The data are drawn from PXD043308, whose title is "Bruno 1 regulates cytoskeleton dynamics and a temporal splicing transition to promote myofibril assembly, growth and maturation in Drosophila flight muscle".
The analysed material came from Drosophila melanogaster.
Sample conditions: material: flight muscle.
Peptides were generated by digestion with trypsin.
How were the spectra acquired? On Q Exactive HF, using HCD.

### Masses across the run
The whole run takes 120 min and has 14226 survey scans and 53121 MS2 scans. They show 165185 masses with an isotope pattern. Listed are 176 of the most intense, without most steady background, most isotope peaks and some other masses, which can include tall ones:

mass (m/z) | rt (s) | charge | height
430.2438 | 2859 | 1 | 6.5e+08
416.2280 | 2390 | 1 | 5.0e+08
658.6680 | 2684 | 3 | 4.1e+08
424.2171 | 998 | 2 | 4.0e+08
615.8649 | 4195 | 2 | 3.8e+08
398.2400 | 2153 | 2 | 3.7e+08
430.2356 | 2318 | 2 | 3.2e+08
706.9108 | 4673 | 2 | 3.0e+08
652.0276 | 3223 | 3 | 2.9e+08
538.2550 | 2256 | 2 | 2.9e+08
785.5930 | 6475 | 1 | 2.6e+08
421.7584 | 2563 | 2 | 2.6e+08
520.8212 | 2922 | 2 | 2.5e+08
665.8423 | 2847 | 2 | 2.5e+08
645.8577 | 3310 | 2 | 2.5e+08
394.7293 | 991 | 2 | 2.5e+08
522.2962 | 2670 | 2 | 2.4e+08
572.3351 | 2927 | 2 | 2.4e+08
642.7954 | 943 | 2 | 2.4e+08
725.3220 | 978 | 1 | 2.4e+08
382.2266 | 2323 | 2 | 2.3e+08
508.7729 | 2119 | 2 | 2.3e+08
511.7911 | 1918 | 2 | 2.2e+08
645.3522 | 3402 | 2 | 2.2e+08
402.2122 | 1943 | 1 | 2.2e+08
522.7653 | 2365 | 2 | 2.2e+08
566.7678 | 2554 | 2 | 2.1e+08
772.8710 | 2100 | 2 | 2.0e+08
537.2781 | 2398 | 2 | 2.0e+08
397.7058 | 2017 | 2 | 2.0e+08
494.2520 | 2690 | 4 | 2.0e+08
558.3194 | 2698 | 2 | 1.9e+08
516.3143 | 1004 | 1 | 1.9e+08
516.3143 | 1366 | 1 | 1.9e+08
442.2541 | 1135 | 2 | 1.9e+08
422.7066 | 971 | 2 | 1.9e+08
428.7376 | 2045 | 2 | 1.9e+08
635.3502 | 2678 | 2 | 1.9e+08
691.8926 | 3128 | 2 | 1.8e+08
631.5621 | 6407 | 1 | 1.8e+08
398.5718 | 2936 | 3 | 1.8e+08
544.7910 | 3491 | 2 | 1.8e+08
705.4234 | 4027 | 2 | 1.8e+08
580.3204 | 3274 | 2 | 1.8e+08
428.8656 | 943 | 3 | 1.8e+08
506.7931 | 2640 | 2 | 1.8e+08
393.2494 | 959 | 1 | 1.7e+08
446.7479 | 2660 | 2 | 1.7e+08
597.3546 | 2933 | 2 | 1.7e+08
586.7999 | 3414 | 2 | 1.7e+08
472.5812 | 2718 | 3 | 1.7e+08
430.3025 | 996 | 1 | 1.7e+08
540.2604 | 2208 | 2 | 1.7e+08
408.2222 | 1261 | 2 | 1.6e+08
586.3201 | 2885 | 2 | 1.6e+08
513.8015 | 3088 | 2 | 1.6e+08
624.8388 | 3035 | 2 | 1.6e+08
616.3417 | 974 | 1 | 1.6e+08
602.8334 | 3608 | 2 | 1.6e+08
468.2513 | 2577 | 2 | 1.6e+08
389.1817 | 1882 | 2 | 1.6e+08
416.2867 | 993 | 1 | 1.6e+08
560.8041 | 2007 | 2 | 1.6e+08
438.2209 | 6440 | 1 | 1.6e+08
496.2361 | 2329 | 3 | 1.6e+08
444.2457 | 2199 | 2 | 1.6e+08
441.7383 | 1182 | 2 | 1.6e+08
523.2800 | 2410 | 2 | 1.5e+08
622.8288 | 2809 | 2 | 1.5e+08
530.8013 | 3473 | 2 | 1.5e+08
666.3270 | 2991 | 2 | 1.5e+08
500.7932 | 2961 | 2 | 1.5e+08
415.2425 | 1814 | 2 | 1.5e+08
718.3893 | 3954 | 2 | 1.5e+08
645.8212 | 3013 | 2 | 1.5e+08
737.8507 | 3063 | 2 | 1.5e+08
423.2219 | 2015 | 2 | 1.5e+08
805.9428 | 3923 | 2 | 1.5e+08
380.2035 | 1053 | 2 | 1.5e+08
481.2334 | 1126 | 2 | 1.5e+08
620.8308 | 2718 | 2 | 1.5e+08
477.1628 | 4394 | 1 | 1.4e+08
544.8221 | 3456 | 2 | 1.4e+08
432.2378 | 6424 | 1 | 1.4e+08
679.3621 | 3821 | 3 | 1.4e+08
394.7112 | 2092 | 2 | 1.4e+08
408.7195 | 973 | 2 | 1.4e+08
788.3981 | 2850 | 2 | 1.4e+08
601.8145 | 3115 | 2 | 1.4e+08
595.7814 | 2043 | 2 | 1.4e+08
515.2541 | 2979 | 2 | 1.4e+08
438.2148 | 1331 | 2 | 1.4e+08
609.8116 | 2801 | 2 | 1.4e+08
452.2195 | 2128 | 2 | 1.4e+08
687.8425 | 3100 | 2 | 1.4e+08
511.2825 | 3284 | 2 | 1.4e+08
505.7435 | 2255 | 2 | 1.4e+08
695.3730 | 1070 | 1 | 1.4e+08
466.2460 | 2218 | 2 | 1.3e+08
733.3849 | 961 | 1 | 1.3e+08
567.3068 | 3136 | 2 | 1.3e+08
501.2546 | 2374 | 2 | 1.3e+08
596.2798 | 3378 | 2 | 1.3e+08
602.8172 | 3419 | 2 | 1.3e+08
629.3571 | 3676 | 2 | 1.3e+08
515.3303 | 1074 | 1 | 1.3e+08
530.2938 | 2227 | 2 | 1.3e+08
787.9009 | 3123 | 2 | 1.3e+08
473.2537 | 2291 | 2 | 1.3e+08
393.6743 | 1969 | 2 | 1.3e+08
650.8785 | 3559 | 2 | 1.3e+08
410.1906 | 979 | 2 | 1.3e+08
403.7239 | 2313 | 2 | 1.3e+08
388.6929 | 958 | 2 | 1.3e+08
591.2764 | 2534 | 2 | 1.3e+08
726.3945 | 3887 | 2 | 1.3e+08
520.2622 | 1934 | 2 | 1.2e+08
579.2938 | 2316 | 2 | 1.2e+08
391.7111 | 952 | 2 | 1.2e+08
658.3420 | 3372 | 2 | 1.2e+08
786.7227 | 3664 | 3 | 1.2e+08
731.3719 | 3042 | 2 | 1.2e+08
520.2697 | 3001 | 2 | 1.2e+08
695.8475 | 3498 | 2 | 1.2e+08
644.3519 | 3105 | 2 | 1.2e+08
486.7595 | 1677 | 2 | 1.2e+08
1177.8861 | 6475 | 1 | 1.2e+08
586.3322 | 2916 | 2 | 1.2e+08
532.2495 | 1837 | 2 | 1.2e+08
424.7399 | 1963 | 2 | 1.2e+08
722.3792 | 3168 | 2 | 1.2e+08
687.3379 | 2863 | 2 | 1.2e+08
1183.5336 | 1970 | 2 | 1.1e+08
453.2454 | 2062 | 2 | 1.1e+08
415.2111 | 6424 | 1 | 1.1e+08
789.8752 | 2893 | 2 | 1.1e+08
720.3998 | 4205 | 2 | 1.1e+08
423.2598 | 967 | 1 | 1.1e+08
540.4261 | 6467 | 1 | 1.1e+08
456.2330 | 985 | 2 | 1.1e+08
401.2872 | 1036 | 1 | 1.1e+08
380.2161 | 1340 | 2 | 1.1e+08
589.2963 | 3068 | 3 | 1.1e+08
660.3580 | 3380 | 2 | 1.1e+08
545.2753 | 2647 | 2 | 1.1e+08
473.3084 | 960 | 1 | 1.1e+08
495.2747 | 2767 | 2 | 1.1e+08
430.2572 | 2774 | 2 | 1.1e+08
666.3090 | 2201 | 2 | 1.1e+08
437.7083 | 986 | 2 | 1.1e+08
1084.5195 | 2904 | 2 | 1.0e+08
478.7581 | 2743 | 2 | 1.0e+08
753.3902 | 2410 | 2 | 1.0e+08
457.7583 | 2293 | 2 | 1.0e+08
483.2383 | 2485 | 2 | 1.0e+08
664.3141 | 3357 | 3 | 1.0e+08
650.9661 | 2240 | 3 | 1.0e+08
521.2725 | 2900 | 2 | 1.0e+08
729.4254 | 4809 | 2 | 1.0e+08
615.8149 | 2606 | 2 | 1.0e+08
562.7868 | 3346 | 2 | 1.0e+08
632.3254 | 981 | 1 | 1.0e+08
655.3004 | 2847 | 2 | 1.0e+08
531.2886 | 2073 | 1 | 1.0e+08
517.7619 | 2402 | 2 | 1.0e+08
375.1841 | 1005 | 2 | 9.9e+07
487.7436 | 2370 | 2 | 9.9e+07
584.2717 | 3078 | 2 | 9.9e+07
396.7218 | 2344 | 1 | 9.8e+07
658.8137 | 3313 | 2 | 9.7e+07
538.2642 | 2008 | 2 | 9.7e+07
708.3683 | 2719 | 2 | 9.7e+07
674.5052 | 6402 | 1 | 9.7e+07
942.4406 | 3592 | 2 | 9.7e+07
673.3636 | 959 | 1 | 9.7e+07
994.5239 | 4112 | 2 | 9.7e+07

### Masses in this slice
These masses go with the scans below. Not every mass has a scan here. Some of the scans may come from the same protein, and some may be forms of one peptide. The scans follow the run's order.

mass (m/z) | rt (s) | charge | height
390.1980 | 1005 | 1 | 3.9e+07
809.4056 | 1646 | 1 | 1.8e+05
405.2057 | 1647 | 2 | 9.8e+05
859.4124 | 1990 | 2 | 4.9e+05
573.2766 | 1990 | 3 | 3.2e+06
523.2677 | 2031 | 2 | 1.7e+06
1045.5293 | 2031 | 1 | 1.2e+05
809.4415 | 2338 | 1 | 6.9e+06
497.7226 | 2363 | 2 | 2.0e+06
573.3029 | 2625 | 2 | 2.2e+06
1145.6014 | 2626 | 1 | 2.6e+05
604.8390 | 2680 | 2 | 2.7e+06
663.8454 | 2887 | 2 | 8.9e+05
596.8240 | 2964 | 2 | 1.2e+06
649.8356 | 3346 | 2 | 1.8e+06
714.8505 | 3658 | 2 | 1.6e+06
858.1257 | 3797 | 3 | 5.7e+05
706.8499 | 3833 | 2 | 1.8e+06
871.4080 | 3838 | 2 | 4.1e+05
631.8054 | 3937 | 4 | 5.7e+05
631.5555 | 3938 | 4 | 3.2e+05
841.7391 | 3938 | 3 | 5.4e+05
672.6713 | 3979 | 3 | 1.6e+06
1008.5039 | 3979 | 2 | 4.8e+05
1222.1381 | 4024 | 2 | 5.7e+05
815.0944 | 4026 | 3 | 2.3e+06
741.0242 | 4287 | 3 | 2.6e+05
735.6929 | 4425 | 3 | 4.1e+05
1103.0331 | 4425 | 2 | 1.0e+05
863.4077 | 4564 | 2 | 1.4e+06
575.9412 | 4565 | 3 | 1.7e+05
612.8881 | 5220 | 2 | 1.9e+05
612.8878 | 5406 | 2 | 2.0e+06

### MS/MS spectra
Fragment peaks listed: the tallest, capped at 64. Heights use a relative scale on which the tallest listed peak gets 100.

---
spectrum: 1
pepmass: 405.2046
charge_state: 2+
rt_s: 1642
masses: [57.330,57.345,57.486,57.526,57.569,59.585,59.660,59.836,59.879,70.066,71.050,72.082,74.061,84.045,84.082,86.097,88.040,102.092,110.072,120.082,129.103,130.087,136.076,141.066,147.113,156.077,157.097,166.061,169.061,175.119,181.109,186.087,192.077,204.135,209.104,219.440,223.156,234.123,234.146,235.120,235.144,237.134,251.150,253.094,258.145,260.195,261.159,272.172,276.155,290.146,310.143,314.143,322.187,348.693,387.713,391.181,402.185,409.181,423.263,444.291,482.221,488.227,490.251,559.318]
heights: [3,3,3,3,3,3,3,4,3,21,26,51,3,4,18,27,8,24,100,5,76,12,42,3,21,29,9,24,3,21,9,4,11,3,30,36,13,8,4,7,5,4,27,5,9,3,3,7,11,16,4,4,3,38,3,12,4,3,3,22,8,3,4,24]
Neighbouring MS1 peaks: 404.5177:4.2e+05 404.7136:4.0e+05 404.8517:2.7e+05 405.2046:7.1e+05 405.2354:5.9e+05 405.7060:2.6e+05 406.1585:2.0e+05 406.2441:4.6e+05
Peak identities:
147.113  y1 +K
276.155  y2 +E
391.181  y3 +D
490.251  y4 +V
157.097  b2 +GV
130.087  y1-NH3
258.145  y2-H2O
129.103  a2
72.082  imm(V)
84.045  imm(E-H2O)
84.082  imm(K-NH3)
88.040  imm(D)
136.076  imm(Y)
Leading candidate: GVYVDEK
Conf.: 99%
Other candidates: none found
From: Probable cytochrome P450 6d5 (Cyp6d5, Q9VFP1)

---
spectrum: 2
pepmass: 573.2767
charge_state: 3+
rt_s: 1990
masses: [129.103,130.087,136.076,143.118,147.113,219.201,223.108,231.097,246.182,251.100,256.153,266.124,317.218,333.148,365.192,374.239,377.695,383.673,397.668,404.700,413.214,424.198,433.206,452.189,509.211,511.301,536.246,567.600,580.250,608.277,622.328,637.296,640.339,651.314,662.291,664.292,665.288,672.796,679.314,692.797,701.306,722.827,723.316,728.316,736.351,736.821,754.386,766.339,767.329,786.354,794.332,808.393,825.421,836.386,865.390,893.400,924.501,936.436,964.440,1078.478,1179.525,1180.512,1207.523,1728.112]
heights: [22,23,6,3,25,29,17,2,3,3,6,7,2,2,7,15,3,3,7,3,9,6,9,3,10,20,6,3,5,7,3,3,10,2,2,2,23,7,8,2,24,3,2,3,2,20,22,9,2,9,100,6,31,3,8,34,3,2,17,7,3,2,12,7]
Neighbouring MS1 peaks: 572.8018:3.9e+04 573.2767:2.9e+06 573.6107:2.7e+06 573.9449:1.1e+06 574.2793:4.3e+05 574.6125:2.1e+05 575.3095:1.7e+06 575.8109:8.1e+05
Peak identities:
147.113  y1 +K
246.182  y2 +V
317.218  y3 +A
374.239  y4 +G
511.301  y5 +H
256.153  y5^2
640.339  y6 +E
754.386  y7 +N
377.695  y7^2
825.421  y8 +A
413.214  y8^2
924.501  y9 +V
251.100  b2 +SY
536.246  b4 +RE
665.288  b5 +E
333.148  b5^2
794.332  b6 +E
397.668  b6^2
893.400  b7 +V
964.440  b8 +A
1078.478  b9 +N
1207.523  b10 +E
672.796  b11^2 +H
701.306  b12^2 +G
736.821  b13^2 +A
786.354  b14^2 +V
129.103  y1-H2O
130.087  y1-NH3
622.328  y6-H2O
808.393  y8-NH3
404.700  y8-NH3^2
692.797  b12-NH3^2
728.316  b13-NH3^2
223.108  a2
637.296  a5
766.339  a6
936.436  a8
1179.525  a10
567.600  parent-NH3^3
266.124  int. HGA
365.192  int. HGAV
452.189  int. ANEH
136.076  imm(Y)
Leading candidate: SYREEEVANEHGAVK
Conf.: 99%
Other candidates: none found
From: Proteasome subunit alpha type-7-1 (Prosalpha4, P22769)

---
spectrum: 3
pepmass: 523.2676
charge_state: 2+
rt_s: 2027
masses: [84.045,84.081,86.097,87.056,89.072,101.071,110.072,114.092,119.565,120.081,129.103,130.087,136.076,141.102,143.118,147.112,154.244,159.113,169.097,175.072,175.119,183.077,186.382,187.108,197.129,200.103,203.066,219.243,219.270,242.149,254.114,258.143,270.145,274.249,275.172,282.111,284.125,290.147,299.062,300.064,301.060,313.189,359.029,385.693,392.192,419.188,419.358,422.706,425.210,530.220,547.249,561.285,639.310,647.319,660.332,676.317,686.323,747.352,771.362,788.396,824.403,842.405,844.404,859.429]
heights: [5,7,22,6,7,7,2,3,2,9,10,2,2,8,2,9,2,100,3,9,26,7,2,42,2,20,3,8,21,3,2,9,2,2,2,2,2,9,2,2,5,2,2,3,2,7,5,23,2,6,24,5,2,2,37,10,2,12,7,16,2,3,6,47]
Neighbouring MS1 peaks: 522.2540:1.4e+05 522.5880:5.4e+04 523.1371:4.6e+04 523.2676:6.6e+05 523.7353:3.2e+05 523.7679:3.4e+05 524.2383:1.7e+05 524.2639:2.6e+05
Peak identities:
175.119  y1 +R
290.147  y2 +D
419.188  y3 +E
547.249  y4 +Q
660.332  y5 +L
788.396  y6 +Q
859.429  y7 +A
187.108  b2 +SV
258.143  b3 +A
530.220  y4-NH3
771.362  y6-NH3
385.693  y6-H2O^2
842.405  y7-NH3
169.097  b2-H2O
159.113  a2
200.103  int. AQ
242.149  int. QL
313.189  int. AQL
84.045  imm(E-H2O)
86.097  imm(L/I)
101.071  imm(Q)
Leading candidate: SVAQLQEDR
Conf.: 99%
Other candidates: none found
From: Proteasome subunit alpha type-7-1 (Prosalpha4, P22769)

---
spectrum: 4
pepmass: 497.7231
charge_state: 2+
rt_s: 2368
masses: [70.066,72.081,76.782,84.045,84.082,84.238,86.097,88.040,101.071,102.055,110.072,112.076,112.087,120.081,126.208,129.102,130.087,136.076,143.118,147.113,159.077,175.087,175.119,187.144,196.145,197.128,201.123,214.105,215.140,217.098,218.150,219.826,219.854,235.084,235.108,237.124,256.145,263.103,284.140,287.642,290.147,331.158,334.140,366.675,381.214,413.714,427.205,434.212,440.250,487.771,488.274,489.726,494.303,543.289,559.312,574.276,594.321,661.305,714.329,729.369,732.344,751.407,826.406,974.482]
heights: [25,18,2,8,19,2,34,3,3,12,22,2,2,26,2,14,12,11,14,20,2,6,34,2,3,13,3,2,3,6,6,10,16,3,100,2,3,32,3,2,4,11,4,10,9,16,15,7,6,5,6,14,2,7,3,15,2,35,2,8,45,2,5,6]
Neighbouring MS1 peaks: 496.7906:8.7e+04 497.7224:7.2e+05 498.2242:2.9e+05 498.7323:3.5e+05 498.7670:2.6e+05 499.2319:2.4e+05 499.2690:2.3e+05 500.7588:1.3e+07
Peak identities:
175.119  y1 +R
290.147  y2 +D
427.205  y3 +H
574.276  y4 +F
287.642  y4^2
661.305  y5 +S
331.158  y5^2
732.344  y6 +A
366.675  y6^2
263.103  b2 +DF
334.140  b3 +A
714.329  y6-H2O
88.040  a1
235.108  a2
159.077  int. AS
110.072  imm(H)
112.087  imm(R-NH3)
120.081  imm(F)
Leading candidate: DFASFHDR
Conf.: 99%
Other candidates: none found
From: Probable cytochrome P450 6d5 (Cyp6d5, Q9VFP1) (or a close relative)

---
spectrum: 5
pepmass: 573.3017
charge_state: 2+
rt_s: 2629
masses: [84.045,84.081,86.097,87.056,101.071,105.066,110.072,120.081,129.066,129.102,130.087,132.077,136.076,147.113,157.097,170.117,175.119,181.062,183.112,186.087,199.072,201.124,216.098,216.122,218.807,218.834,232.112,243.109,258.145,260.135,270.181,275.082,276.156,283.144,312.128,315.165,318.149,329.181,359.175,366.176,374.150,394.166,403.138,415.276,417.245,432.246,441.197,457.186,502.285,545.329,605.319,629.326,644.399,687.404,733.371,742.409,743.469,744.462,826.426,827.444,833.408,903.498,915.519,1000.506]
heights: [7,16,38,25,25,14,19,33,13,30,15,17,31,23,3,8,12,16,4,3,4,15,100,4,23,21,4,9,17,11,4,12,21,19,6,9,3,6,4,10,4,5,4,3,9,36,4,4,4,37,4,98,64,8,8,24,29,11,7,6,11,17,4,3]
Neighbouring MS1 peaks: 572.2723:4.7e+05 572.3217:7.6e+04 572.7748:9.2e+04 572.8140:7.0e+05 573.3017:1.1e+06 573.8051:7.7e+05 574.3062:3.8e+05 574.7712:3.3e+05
Peak identities:
147.113  y1 +K
276.156  y2 +E
432.246  y4 +GV
545.329  y5 +L
644.399  y6 +V
743.469  y7 +V
903.498  y8 +C[Carbamidomethyl]
129.066  b2 +GA
243.109  b3 +N
403.138  b4 +C[Carbamidomethyl]
129.102  y1-H2O
130.087  y1-NH3
258.145  y2-H2O
1000.506  y9-NH3
101.071  a2
270.181  int. VLG
359.175  int. C[Carbamidomethyl]VV
374.150  int. NC[Carbamidomethyl]V
84.045  imm(E-H2O)
84.081  imm(K-NH3)
86.097  imm(L/I)
87.056  imm(N)
Leading candidate: GANC[Carbamidomethyl]VVLGVEK
Conf.: 99%
Other candidates: none found
From: Proteasome subunit alpha type-7-1 (Prosalpha4, P22769) (or a close relative)

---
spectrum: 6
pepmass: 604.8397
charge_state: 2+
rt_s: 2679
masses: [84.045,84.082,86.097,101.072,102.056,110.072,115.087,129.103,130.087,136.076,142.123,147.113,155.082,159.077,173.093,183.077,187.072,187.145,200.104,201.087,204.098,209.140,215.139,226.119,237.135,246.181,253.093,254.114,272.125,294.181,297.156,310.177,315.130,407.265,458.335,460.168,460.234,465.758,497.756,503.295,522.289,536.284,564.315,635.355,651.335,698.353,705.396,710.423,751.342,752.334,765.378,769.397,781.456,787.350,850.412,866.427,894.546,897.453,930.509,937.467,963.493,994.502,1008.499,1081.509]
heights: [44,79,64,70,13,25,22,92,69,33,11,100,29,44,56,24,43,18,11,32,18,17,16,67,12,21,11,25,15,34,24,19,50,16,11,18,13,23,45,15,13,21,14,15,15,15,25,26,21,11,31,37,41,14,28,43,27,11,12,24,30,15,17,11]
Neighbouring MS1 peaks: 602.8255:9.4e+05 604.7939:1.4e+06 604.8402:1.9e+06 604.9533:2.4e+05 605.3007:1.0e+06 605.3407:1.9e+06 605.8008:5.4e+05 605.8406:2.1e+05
Peak identities:
147.113  y1 +K
246.181  y2 +V
458.335  y4 +VL
710.423  y6 +HD
781.456  y7 +A
894.546  y8 +L
187.072  b2 +DA
315.130  b3 +Q
751.342  b7
850.412  b8 +V
963.493  b9 +L
129.103  y1-H2O
130.087  y1-NH3
503.295  y9-NH3^2
159.077  a2
84.045  imm(Q-NH3)
84.082  imm(K-NH3)
86.097  imm(L/I)
101.072  imm(Q)
110.072  imm(H)
Leading candidate: DAQLAHDVLVK
Conf.: 90%
Other candidates: none found
From: Probable cytochrome P450 6d5 (Cyp6d5, Q9VFP1)
Apparently also in the isolation window: EAAATNEDIFK/2 at m/z 604.80, with b2 201.087, b3 272.125, y2 294.181, y3 407.265, y5 651.335, y6 765.378, y7 866.427, y8 937.467, y9 1008.499

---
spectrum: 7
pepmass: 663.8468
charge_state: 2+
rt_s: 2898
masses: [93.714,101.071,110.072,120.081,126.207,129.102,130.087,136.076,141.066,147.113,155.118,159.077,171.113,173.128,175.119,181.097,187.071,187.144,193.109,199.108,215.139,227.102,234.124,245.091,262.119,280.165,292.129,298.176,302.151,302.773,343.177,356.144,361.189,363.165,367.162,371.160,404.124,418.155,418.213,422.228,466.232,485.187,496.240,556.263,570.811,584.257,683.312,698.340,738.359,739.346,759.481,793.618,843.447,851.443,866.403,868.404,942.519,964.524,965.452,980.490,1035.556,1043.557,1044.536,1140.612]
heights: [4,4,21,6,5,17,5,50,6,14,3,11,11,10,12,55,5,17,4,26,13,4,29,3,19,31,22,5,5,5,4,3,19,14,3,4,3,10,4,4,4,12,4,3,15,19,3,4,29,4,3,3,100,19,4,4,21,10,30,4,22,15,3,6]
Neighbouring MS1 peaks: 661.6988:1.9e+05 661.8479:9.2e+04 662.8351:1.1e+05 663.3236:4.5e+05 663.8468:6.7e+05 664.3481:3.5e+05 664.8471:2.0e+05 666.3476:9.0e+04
Peak identities:
147.113  y1 +K
843.447  y7
422.228  y7^2
942.519  y8 +V
1043.557  y9 +T
1140.612  y10 +P
570.811  y10^2
187.071  b2 +GE
129.102  y1-H2O
130.087  y1-NH3
367.162  b4-H2O
466.232  b5-H2O
159.077  a2
280.165  int. PTV-H2O
298.176  int. PTV
356.144  int. PEE
485.187  int. PEEE
584.257  int. PEEEV
Leading candidate: GEPTVPEEEVIK
Conf.: 80%
Other candidates: anything else - 20%
From: Eukaryotic translation initiation factor 3 subunit H (eIF3h, Q9U9Q4), if the peptide is right
Apparently also in the isolation window: NFVPGSEVYGEK/2 at m/z 663.32, with b2 262.119, b3 361.189, y4 496.240, y8 868.404, y9 965.452

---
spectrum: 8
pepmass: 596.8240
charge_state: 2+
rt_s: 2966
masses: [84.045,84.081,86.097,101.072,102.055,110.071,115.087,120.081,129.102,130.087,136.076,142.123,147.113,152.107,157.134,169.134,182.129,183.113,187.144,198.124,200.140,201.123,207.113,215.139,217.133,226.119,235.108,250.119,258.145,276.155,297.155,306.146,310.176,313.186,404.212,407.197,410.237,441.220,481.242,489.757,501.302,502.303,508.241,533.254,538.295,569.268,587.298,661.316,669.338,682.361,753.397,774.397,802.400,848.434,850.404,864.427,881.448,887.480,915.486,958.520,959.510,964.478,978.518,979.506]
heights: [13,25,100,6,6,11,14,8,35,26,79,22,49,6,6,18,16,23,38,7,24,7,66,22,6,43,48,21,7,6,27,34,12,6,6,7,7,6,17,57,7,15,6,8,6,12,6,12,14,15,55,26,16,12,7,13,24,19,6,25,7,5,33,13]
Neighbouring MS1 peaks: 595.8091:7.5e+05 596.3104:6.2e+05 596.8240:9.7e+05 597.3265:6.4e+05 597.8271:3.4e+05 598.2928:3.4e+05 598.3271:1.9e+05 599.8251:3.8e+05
Peak identities:
147.113  y1 +K
310.176  y2 +Y
441.220  y3 +M
569.268  y4 +Q
682.361  y5 +I
753.397  y6 +A
881.448  y7 +Q
978.518  y8 +P
489.757  y8^2
215.139  b2 +LT
129.102  y1-H2O
130.087  y1-NH3
864.427  y7-NH3
481.242  y8-NH3^2
187.144  a2
198.124  int. PQ-CO
226.119  int. PQ
297.155  int. PQA
313.186  int. QAI
410.237  int. PQAI
538.295  int. PQAIQ
669.338  int. PQAIQM
84.045  imm(Q-NH3)
84.081  imm(K-NH3)
86.097  imm(L/I)
101.072  imm(Q)
136.076  imm(Y)
Leading candidate: LTPQAIQMYK
Conf.: 99%
Other candidates: none found
From: Eukaryotic translation initiation factor 3 subunit H (eIF3h, Q9U9Q4)
Apparently also in the isolation window: AYALLQEAGEK/2 at m/z 596.81, with b2 235.108, y2 276.155, b3 306.146, y4 404.212, y5 533.254, y6 661.316, y7 774.397, y8 887.480, y9 958.520

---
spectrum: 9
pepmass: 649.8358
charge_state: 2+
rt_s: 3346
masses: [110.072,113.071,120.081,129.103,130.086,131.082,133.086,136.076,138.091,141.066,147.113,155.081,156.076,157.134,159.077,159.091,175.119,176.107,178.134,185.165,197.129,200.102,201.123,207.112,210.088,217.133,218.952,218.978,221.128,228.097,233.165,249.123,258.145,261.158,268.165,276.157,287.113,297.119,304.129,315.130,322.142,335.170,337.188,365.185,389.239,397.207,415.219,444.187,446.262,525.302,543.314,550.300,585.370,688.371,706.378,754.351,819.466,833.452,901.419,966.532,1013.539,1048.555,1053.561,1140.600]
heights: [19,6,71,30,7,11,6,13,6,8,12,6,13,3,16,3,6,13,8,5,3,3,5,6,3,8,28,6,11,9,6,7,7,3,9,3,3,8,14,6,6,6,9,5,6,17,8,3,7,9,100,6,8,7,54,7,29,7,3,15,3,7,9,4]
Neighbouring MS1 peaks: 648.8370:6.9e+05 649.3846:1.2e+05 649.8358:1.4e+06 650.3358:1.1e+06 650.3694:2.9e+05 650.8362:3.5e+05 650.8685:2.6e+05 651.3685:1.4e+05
Peak identities:
147.113  y1 +K
276.157  y2 +E
389.239  y3 +L
446.262  y4 +G
543.314  y5 +P
706.378  y6 +Y
819.466  y7 +L
966.532  y8 +F
1053.561  y9 +S
1140.600  y10 +S
159.077  b2 +GT
129.103  y1-H2O
130.086  y1-NH3
258.145  y2-H2O
525.302  y5-H2O
688.371  y6-H2O
141.066  b2-H2O
228.097  b3-H2O
315.130  b4-H2O
131.082  a2
155.081  int. PG
233.165  int. FL-CO
261.158  int. FL
268.165  int. PGL
304.129  int. SSF-H2O
322.142  int. SSF
397.207  int. PGLE
120.081  imm(F)
136.076  imm(Y)
Leading candidate: GTSSFLYPGLEK
Conf.: 99%
Other candidates: none found
From: Probable cytochrome P450 6d5 (Cyp6d5, Q9VFP1)

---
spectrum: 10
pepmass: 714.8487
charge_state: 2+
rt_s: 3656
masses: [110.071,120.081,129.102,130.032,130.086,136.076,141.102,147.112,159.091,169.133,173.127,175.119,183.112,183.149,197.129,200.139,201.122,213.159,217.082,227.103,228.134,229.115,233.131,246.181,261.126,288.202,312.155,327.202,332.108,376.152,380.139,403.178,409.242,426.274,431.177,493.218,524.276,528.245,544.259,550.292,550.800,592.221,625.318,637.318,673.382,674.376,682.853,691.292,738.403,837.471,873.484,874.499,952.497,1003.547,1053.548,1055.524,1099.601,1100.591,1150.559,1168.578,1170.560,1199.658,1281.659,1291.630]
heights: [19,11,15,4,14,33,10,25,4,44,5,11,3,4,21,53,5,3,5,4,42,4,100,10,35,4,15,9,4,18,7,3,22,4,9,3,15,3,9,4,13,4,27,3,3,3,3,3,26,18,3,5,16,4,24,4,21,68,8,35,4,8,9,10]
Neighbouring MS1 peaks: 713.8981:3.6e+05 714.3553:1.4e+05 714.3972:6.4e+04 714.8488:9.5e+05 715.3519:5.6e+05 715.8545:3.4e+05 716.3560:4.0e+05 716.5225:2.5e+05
Peak identities:
147.112  y1 +K
246.181  y2 +V
409.242  y3 +Y
524.276  y4 +D
625.318  y5 +T
738.403  y6 +I
837.471  y7 +V
952.497  y8 +D
1053.548  y9 +T
1168.578  y10 +D
1281.659  y11 +L
261.126  b2 +M[Oxidation]L
376.152  b3 +D
592.221  b5 +TD
691.292  b6 +V
129.102  y1-H2O
130.086  y1-NH3
1150.559  y10-H2O
197.129  b2-CH4SO
312.155  b3-CH4SO
233.131  a2
682.853  parent-CH4SO^2
213.159  int. VI
217.082  int. DT
332.108  int. DTD
431.177  int. DTDV
136.076  imm(Y)
Leading candidate: M[Oxidation]LDTDVITDYVK
Conf.: 99%
Other candidates: none found
From: Proteasome subunit alpha type-7-1 (Prosalpha4, P22769)

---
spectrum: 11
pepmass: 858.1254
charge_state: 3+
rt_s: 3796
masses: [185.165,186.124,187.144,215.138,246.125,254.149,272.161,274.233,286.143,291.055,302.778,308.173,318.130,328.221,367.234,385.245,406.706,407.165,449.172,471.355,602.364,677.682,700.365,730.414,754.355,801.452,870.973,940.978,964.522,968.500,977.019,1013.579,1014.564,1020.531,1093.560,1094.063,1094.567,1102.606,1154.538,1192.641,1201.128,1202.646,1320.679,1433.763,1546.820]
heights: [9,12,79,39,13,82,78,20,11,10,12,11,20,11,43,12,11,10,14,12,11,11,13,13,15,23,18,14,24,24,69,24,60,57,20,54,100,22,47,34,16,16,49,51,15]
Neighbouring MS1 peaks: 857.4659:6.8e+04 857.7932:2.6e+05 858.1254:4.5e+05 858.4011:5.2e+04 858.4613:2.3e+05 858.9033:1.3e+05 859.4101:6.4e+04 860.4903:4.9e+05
Peak identities:
602.364  y5
730.414  y6 +Q
801.452  y7 +A
964.522  y8 +Y
1093.560  y9 +E
1192.641  y10 +V
1320.679  y11 +Q
1433.763  y12 +L
870.973  y15^2 +GHL
977.019  y17^2 +PD
1020.531  y18^2 +S
1094.063  y19^2 +F
1201.128  y21^2 +TI
272.161  b3 +AVT
385.245  b4 +I
968.500  y17-NH3^2
254.149  b3-H2O
367.234  b4-H2O
187.144  int. TI-CO
215.138  int. TI
308.173  int. GHL
407.165  int. PDGH
1094.567  y19^2 13C
Leading candidate: AVTIFSPDGHLLQVEYAQEAVRK with an M+1 precursor
Conf.: 99%
Other candidates: none found
From: Proteasome subunit alpha type-7-1 (Prosalpha4, P22769)

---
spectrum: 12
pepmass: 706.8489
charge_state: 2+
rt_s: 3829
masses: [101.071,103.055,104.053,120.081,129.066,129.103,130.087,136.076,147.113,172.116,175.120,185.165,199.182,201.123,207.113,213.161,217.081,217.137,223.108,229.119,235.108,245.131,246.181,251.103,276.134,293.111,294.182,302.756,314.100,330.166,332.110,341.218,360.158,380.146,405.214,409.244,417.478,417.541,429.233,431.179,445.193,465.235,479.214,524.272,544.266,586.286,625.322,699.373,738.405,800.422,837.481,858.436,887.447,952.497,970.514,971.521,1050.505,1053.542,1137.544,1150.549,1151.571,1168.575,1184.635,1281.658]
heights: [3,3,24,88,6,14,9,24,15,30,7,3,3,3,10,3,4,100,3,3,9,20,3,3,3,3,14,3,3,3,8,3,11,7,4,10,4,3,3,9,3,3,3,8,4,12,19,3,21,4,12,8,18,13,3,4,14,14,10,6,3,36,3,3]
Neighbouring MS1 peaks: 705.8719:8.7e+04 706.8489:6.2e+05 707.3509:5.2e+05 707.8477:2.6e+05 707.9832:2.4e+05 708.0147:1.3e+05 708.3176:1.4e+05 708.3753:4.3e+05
Relative to scan 10, the neutral mass is about 16.00 Da lighter. The peaks in common include scan 10's y4, y5, y6, y7, y8, y9, y10 and y11. Moved by the same mass: scan 10's b2 to 245.131, b3 to 360.158.
Peak identities:
147.113  y1 +K
246.181  y2 +V
409.244  y3 +Y
524.272  y4 +D
625.322  y5 +T
738.405  y6 +I
837.481  y7 +V
952.497  y8 +D
1053.542  y9 +T
1168.575  y10 +D
1281.658  y11 +L
245.131  b2 +ML
360.158  b3 +D
129.103  y1-H2O
130.087  y1-NH3
217.137  a2
185.165  int. VI-CO
201.123  int. LD-CO
213.161  int. VI
217.081  int. DT
229.119  int. LD
314.100  int. DTD-H2O
330.166  int. LDT
332.110  int. DTD
380.146  int. TDY
429.233  int. TDVI
431.179  int. DTDV
445.193  int. LDTD
479.214  int. TDYV
104.053  imm(M)
136.076  imm(Y)
Leading candidate: MLDTDVITDYVK
Conf.: 90%
Other candidates: none found
From: Proteasome subunit alpha type-7-1 (Prosalpha4, P22769)

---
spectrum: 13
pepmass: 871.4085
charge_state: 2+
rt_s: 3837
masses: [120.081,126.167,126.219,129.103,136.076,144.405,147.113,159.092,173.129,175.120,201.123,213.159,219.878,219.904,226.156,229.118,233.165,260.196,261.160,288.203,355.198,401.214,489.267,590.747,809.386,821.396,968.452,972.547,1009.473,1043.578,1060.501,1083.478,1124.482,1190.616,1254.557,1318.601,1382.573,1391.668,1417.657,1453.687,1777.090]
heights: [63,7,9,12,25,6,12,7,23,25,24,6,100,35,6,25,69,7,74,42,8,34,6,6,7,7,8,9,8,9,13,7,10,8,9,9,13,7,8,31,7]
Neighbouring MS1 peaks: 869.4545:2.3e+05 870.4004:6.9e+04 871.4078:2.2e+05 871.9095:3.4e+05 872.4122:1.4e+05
Peak identities:
147.113  y1 +K
260.196  y2 +L
809.386  y7
1009.473  y9 +AE
1124.482  y10 +D
1382.573  y12 +EE
261.160  b2 +FL
489.267  b4 +VE
129.103  y1-H2O
1060.501  y10-CH4SO
233.165  a2
120.081  imm(F)
Leading candidate: FLVEEDAEAMM[Oxidation]AELK
Conf.: 50%
Other candidates: FLVEEDAEAM[Oxidation]MAELK - 45%
Positional isomers that this scan does not fully resolve.
From: Troponin C, isoform 1 (TpnC41C, P47947)

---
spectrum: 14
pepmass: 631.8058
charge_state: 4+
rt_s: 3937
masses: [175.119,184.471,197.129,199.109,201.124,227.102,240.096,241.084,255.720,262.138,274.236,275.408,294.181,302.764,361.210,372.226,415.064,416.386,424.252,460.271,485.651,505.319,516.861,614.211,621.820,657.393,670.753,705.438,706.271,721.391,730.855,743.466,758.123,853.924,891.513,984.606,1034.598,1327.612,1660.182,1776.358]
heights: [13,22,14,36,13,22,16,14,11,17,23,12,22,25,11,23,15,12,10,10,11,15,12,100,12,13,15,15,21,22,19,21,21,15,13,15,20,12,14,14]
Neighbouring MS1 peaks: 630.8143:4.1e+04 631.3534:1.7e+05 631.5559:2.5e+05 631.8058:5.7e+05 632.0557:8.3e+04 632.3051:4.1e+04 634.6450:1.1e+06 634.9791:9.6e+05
Peak identities:
262.138  y2 +DK
361.210  y3 +V
460.271  y4 +V
743.466  y7 +LGL
984.606  y10 +GAL
614.211  b10^2
670.753  b11^2 +L
706.271  b12^2 +A
Leading candidate: HC[Carbamidomethyl]HEESSNMDLAQGALLGLVVDK with an M+1 precursor
Conf.: 90%
Other candidates: none found
From: Eukaryotic translation initiation factor 3 subunit H (eIF3h, Q9U9Q4)

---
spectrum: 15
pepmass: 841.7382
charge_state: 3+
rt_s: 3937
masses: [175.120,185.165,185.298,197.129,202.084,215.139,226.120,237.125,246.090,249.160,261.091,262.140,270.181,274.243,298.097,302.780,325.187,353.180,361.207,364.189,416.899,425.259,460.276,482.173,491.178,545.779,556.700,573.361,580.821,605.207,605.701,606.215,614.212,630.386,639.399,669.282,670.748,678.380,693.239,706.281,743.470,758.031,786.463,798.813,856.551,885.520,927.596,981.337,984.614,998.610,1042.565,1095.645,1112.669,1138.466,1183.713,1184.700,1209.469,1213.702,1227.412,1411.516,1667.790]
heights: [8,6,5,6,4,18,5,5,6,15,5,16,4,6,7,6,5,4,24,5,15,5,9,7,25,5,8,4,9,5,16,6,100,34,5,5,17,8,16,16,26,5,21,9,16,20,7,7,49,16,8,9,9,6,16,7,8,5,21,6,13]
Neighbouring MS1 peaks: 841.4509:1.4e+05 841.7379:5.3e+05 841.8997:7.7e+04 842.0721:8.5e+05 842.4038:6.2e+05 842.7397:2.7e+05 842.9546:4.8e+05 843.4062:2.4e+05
Peak identities:
262.140  y2 +DK
361.207  y3 +V
460.276  y4 +V
573.361  y5 +L
630.386  y6 +G
743.470  y7 +L
856.551  y8 +L
927.596  y9 +A
984.614  y10 +G
1112.669  y11 +Q
1183.713  y12 +A
298.097  b2 +HC[Carbamidomethyl]
693.239  b5 +HEE
981.337  b8 +SSN
491.178  b8^2
556.700  b9^2 +M
1227.412  b10 +D
614.212  b10^2
670.748  b11^2 +L
1411.516  b12 +A
706.281  b12^2
798.813  b14^2 +QG
1095.645  y11-NH3
482.173  b8-H2O^2
605.207  b10-H2O^2
605.701  b10-NH3^2
202.084  int. SN
246.090  int. NM
270.181  int. GLV
Leading candidate: HC[Carbamidomethyl]HEESSNMDLAQGALLGLVVDK
Conf.: 99%
Other candidates: none found
From: Eukaryotic translation initiation factor 3 subunit H (eIF3h, Q9U9Q4)

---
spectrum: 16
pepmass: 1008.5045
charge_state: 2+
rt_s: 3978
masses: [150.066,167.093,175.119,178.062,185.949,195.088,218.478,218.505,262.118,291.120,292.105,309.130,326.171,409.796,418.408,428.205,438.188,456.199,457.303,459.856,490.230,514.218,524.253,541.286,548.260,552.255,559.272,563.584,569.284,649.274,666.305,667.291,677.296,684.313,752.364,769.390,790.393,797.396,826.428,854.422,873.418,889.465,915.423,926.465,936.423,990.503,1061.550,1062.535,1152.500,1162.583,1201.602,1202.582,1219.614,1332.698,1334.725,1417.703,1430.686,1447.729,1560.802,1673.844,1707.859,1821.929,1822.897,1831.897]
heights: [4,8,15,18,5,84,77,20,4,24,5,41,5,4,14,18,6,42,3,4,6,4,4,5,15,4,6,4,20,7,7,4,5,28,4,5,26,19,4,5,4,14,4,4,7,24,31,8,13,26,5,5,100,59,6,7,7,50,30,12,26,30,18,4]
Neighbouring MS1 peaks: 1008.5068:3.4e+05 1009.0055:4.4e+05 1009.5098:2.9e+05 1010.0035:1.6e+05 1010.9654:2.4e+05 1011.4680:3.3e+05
Peak identities:
175.119  y1 +R
548.260  y4 +NQM
677.296  y5 +E
790.393  y6 +L
889.465  y7 +V
990.503  y8 +T
1061.550  y9 +A
1162.583  y10 +T
1219.614  y11 +G
1332.698  y12 +L
1447.729  y13 +D
1560.802  y14 +L
1707.859  y15 +F
1821.929  y16 +N
195.088  b2 +GH
309.130  b3 +N
456.199  b4 +F
569.284  b5 +L
684.313  b6 +D
797.396  b7 +L
854.422  b8 +G
1201.602  y11-H2O
1202.582  y11-NH3
1430.686  y13-NH3
291.120  b3-H2O
292.105  b3-NH3
438.188  b4-H2O
552.255  b5-NH3
666.305  b6-H2O
667.291  b6-NH3
167.093  a2
428.205  a4
541.286  a5
826.428  a8
262.118  int. NF
490.230  int. NFLD
Leading candidate: GHNFLDLGTATVLENQMR
Conf.: 99%
Other candidates: none found
From: Eukaryotic translation initiation factor 3 subunit H (eIF3h, Q9U9Q4)

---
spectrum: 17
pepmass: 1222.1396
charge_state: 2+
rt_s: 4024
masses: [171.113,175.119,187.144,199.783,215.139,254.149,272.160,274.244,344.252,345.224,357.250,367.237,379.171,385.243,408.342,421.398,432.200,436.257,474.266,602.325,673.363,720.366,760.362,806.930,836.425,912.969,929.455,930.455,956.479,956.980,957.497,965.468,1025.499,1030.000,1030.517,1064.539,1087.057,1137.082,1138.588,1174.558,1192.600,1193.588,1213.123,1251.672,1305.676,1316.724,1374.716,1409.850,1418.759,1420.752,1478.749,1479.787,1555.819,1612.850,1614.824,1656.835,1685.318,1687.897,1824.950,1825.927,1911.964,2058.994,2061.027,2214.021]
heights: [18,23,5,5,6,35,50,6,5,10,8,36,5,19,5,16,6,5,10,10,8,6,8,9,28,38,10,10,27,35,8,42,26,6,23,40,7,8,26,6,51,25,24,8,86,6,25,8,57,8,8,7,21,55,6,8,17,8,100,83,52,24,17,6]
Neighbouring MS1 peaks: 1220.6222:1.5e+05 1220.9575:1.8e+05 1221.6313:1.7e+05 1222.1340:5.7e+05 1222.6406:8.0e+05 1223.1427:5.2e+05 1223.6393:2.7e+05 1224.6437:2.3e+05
Peak identities:
175.119  y1 +R
345.224  y3 +AV
474.266  y4 +E
602.325  y5 +Q
673.363  y6 +A
836.425  y7 +Y
965.468  y8 +E
1064.539  y9 +V
1192.600  y10 +Q
1305.676  y11 +L
1418.759  y12 +L
1555.819  y13 +H
1612.850  y14 +G
806.930  y14^2
912.969  y16^2 +PD
1911.964  y17 +S
956.479  y17^2
2058.994  y18 +F
1030.000  y18^2
1137.082  y20^2 +TI
171.113  b2 +AV
272.160  b3 +T
385.243  b4 +I
1025.499  b10
1138.588  b11 +L
1251.672  b12 +L
254.149  b3-H2O
367.237  b4-H2O
357.250  a4
1213.123  parent-H2O^2
187.144  int. TI-CO
215.139  int. TI
956.980  y17^2 13C
Leading candidate: AVTIFSPDGHLLQVEYAQEAVR
Conf.: 99%
Other candidates: none found
From: Proteasome subunit alpha type-7-1 (Prosalpha4, P22769)

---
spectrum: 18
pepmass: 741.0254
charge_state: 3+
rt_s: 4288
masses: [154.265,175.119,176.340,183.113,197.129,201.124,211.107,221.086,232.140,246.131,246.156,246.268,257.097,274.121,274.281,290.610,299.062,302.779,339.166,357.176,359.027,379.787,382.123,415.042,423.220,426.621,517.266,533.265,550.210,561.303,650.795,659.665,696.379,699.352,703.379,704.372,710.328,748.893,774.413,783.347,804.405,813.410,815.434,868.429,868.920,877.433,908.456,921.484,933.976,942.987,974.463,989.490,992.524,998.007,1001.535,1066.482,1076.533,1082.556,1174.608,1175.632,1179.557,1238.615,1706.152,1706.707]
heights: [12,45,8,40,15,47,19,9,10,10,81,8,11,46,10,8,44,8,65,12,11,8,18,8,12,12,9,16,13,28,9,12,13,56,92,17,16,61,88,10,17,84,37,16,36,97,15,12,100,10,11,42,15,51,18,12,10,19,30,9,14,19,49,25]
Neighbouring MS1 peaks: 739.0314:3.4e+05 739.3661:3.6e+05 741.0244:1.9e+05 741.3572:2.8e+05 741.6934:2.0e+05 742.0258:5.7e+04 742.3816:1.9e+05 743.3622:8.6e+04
Peak identities:
175.119  y1 +R
246.156  y2 +A
533.265  y5 +TAD
703.379  y7 +GL
774.413  y8 +A
921.484  y9 +F
992.524  y10 +A
1238.615  y12 +VM[Oxidation]
974.463  y18^2
274.121  b2 +IC[Carbamidomethyl]
650.795  b11^2
246.131  a2
Leading candidate: IC[Carbamidomethyl]MLDNHVVM[Oxidation]AFAGLTADAR
Conf.: 85%
Other candidates: anything else - 15%
From: Proteasome subunit alpha type-7-1 (Prosalpha4, P22769)

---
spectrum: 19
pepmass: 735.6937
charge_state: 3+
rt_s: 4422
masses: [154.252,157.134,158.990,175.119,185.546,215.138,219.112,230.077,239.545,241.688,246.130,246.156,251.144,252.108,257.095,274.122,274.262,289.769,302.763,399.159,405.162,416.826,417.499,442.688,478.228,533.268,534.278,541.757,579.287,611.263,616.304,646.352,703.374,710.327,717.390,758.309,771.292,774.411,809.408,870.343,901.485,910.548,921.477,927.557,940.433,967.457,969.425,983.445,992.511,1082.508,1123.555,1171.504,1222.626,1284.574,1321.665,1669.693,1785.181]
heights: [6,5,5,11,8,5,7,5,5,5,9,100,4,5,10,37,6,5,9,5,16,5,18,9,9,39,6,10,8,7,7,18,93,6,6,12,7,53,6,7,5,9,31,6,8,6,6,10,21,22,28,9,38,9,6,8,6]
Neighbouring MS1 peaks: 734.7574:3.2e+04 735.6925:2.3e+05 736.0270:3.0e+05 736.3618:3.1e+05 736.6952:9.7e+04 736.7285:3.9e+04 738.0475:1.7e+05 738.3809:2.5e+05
Relative to scan 18, this peptide measures about 16.00 Da lighter. Shared peaks include scan 18's b2, y1, y2, y5, y7, y8, y9 and y10. Shifted by that mass: scan 18's y12 to 1222.626.
Peak identities:
175.119  y1 +R
246.156  y2 +A
533.268  y5 +TAD
646.352  y6 +L
703.374  y7 +G
774.411  y8 +A
921.477  y9 +F
992.511  y10 +A
1123.555  y11 +M
1222.626  y12 +V
274.122  b2 +IC[Carbamidomethyl]
405.162  b3 +M
442.688  b7^2
983.445  b8 +V
1082.508  b9 +V
541.757  b9^2
1284.574  b11 +MA
246.130  a2
215.138  int. LT
219.112  int. AF
230.077  int. DN
252.108  int. NH
Leading candidate: IC[Carbamidomethyl]MLDNHVVMAFAGLTADAR
Conf.: 99%
Other candidates: none found
From: Proteasome subunit alpha type-7-1 (Prosalpha4, P22769)

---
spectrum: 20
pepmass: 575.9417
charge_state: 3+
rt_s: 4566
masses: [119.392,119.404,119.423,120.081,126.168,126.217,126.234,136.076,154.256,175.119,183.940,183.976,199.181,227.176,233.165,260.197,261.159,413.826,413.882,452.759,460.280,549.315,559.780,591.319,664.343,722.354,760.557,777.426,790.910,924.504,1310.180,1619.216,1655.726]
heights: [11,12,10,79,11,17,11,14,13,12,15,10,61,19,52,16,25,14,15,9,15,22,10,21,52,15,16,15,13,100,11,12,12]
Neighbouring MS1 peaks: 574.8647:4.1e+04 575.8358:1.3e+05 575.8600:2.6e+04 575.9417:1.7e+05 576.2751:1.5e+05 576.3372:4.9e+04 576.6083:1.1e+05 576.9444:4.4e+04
Peak identities:
260.197  y2 +LK
460.280  y4 +AE
591.319  y5 +M
722.354  y6 +M
261.159  b2 +FL
233.165  a2
120.081  imm(F)
Leading candidate: FLVEEDAEAMMAELK
Conf.: 90%
Other candidates: none found
From: Troponin C, isoform 1 (TpnC41C, P47947)

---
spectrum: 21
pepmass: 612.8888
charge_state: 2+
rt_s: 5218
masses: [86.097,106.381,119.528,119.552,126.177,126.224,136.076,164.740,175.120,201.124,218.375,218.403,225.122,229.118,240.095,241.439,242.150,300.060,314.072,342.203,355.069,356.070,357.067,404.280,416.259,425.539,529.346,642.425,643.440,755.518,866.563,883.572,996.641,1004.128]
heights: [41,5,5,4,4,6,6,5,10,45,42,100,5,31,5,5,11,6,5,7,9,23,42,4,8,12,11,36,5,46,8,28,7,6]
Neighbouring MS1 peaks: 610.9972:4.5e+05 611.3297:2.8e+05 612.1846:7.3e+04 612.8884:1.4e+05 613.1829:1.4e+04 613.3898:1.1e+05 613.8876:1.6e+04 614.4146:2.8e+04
Peak identities:
175.120  y1 +R
416.259  y3 +QL
529.346  y4 +L
642.425  y5 +L
755.518  y6 +L
883.572  y7 +Q
996.641  y8 +L
229.118  b2 +DL
342.203  b3 +L
866.563  y7-NH3
201.124  a2
242.150  int. LQ
86.097  imm(L/I)
Leading candidate: DLLQLLLQLR
Conf.: 85%
Other candidates: DLLQLLIQLR - 10%
I/L variants: identical fragment masses.
From: Probable cytochrome P450 6d5 (Cyp6d5, Q9VFP1) (or a close relative)

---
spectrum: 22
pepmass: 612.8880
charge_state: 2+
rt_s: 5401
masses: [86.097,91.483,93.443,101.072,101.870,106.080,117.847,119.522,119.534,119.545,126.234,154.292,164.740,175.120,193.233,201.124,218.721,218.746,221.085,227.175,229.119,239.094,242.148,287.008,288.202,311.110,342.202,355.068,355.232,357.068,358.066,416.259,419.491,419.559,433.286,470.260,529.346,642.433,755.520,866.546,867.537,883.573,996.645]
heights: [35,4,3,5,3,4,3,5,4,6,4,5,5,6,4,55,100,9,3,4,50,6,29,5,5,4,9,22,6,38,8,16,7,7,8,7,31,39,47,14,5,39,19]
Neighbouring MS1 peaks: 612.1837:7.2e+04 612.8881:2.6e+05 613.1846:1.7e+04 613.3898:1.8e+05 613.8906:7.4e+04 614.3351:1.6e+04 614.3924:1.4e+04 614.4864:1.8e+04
Same precursor as scan 21, but 3 min later. Shared peaks include that scan's b3, y1, y3, y4, y5, y6, y7 and y8.
Peak identities:
175.120  y1 +R
288.202  y2 +L
416.259  y3 +Q
529.346  y4 +L
642.433  y5 +L
755.520  y6 +L
883.573  y7 +Q
996.645  y8 +L
229.119  b2 +DL
342.202  b3 +L
470.260  b4 +Q
866.546  y7-NH3
201.124  a2
227.175  int. LL
242.148  int. LQ
355.232  int. LLQ
86.097  imm(L/I)
101.072  imm(Q)
Leading candidate: DLLQLLLQLR
Conf.: 85%
Other candidates: DLLQLLIQLR - 10%
I/L variants: identical fragment masses.
From: Probable cytochrome P450 6d5 (Cyp6d5, Q9VFP1) (or a close relative)

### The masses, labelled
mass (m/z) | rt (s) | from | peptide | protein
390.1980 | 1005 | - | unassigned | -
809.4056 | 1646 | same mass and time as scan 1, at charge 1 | GVYVDEK | Cyp6d5
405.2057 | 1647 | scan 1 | GVYVDEK | Cyp6d5
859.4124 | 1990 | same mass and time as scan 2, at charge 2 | SYREEEVANEHGAVK | Prosalpha4
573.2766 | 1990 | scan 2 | SYREEEVANEHGAVK | Prosalpha4
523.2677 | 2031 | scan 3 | SVAQLQEDR | Prosalpha4
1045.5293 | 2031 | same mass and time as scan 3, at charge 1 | SVAQLQEDR | Prosalpha4
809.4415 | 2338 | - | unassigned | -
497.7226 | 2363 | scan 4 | DFASFHDR | Cyp6d5 (or a close relative)
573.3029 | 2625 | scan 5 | GANC[Carbamidomethyl]VVLGVEK | Prosalpha4 (or a close relative)
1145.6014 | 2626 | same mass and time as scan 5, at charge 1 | GANC[Carbamidomethyl]VVLGVEK | Prosalpha4 (or a close relative)
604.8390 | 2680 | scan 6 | DAQLAHDVLVK | Cyp6d5
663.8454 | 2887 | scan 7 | GEPTVPEEEVIK (uncertain) | eIF3h, if the peptide is right
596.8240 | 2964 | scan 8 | LTPQAIQMYK | eIF3h
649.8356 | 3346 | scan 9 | GTSSFLYPGLEK | Cyp6d5
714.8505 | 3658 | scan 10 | M[Oxidation]LDTDVITDYVK | Prosalpha4
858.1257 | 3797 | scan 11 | AVTIFSPDGHLLQVEYAQEAVRK with an M+1 precursor | Prosalpha4
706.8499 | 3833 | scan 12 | MLDTDVITDYVK | Prosalpha4
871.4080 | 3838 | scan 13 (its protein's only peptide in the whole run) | FLVEEDAEAMM[Oxidation]AELK (site uncertain) | TpnC41C (rests on one peptide)
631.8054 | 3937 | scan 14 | HC[Carbamidomethyl]HEESSNMDLAQGALLGLVVDK with an M+1 precursor | eIF3h
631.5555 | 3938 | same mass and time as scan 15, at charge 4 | HC[Carbamidomethyl]HEESSNMDLAQGALLGLVVDK | eIF3h
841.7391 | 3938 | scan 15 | HC[Carbamidomethyl]HEESSNMDLAQGALLGLVVDK | eIF3h
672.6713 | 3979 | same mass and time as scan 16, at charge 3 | GHNFLDLGTATVLENQMR | eIF3h
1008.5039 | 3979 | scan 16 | GHNFLDLGTATVLENQMR | eIF3h
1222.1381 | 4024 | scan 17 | AVTIFSPDGHLLQVEYAQEAVR | Prosalpha4
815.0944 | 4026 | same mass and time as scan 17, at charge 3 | AVTIFSPDGHLLQVEYAQEAVR | Prosalpha4
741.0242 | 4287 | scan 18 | IC[Carbamidomethyl]MLDNHVVM[Oxidation]AFAGLTADAR | Prosalpha4
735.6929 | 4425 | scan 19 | IC[Carbamidomethyl]MLDNHVVMAFAGLTADAR | Prosalpha4
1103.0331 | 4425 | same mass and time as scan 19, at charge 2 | IC[Carbamidomethyl]MLDNHVVMAFAGLTADAR | Prosalpha4
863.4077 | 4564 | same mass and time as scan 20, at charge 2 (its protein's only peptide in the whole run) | FLVEEDAEAMMAELK | TpnC41C (rests on one peptide)
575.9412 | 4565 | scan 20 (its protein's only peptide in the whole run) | FLVEEDAEAMMAELK | TpnC41C (rests on one peptide)
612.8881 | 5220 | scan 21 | DLLQLLLQLR | Cyp6d5 (or a close relative)
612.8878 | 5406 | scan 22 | DLLQLLLQLR | Cyp6d5 (or a close relative)

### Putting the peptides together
- Scans 1, 4, 6, 9, 21 and 22: 5 peptides of Probable cytochrome P450 6d5 (Cyp6d5, Q9VFP1). These scans cover residues 82-107, 220-231 and 266-275 of its 508 residues. 2 of the peptides could also come from a close relative.
- Scans 2, 3, 5, 10, 11, 12, 17, 18 and 19: 7 peptides of Proteasome subunit alpha type-7-1 (Prosalpha4, P22769). These scans cover residues 8-30, 39-49, 51-59, 64-83, 177-191 and 221-232 of its 249 residues. 1 of the peptides could also come from a close relative.
- Scans 8, 14, 15 and 16: 3 peptides of Eukaryotic translation initiation factor 3 subunit H (eIF3h, Q9U9Q4). These scans cover residues 35-57, 150-159 and 208-225 of its 338 residues. Scan 7 may belong here too.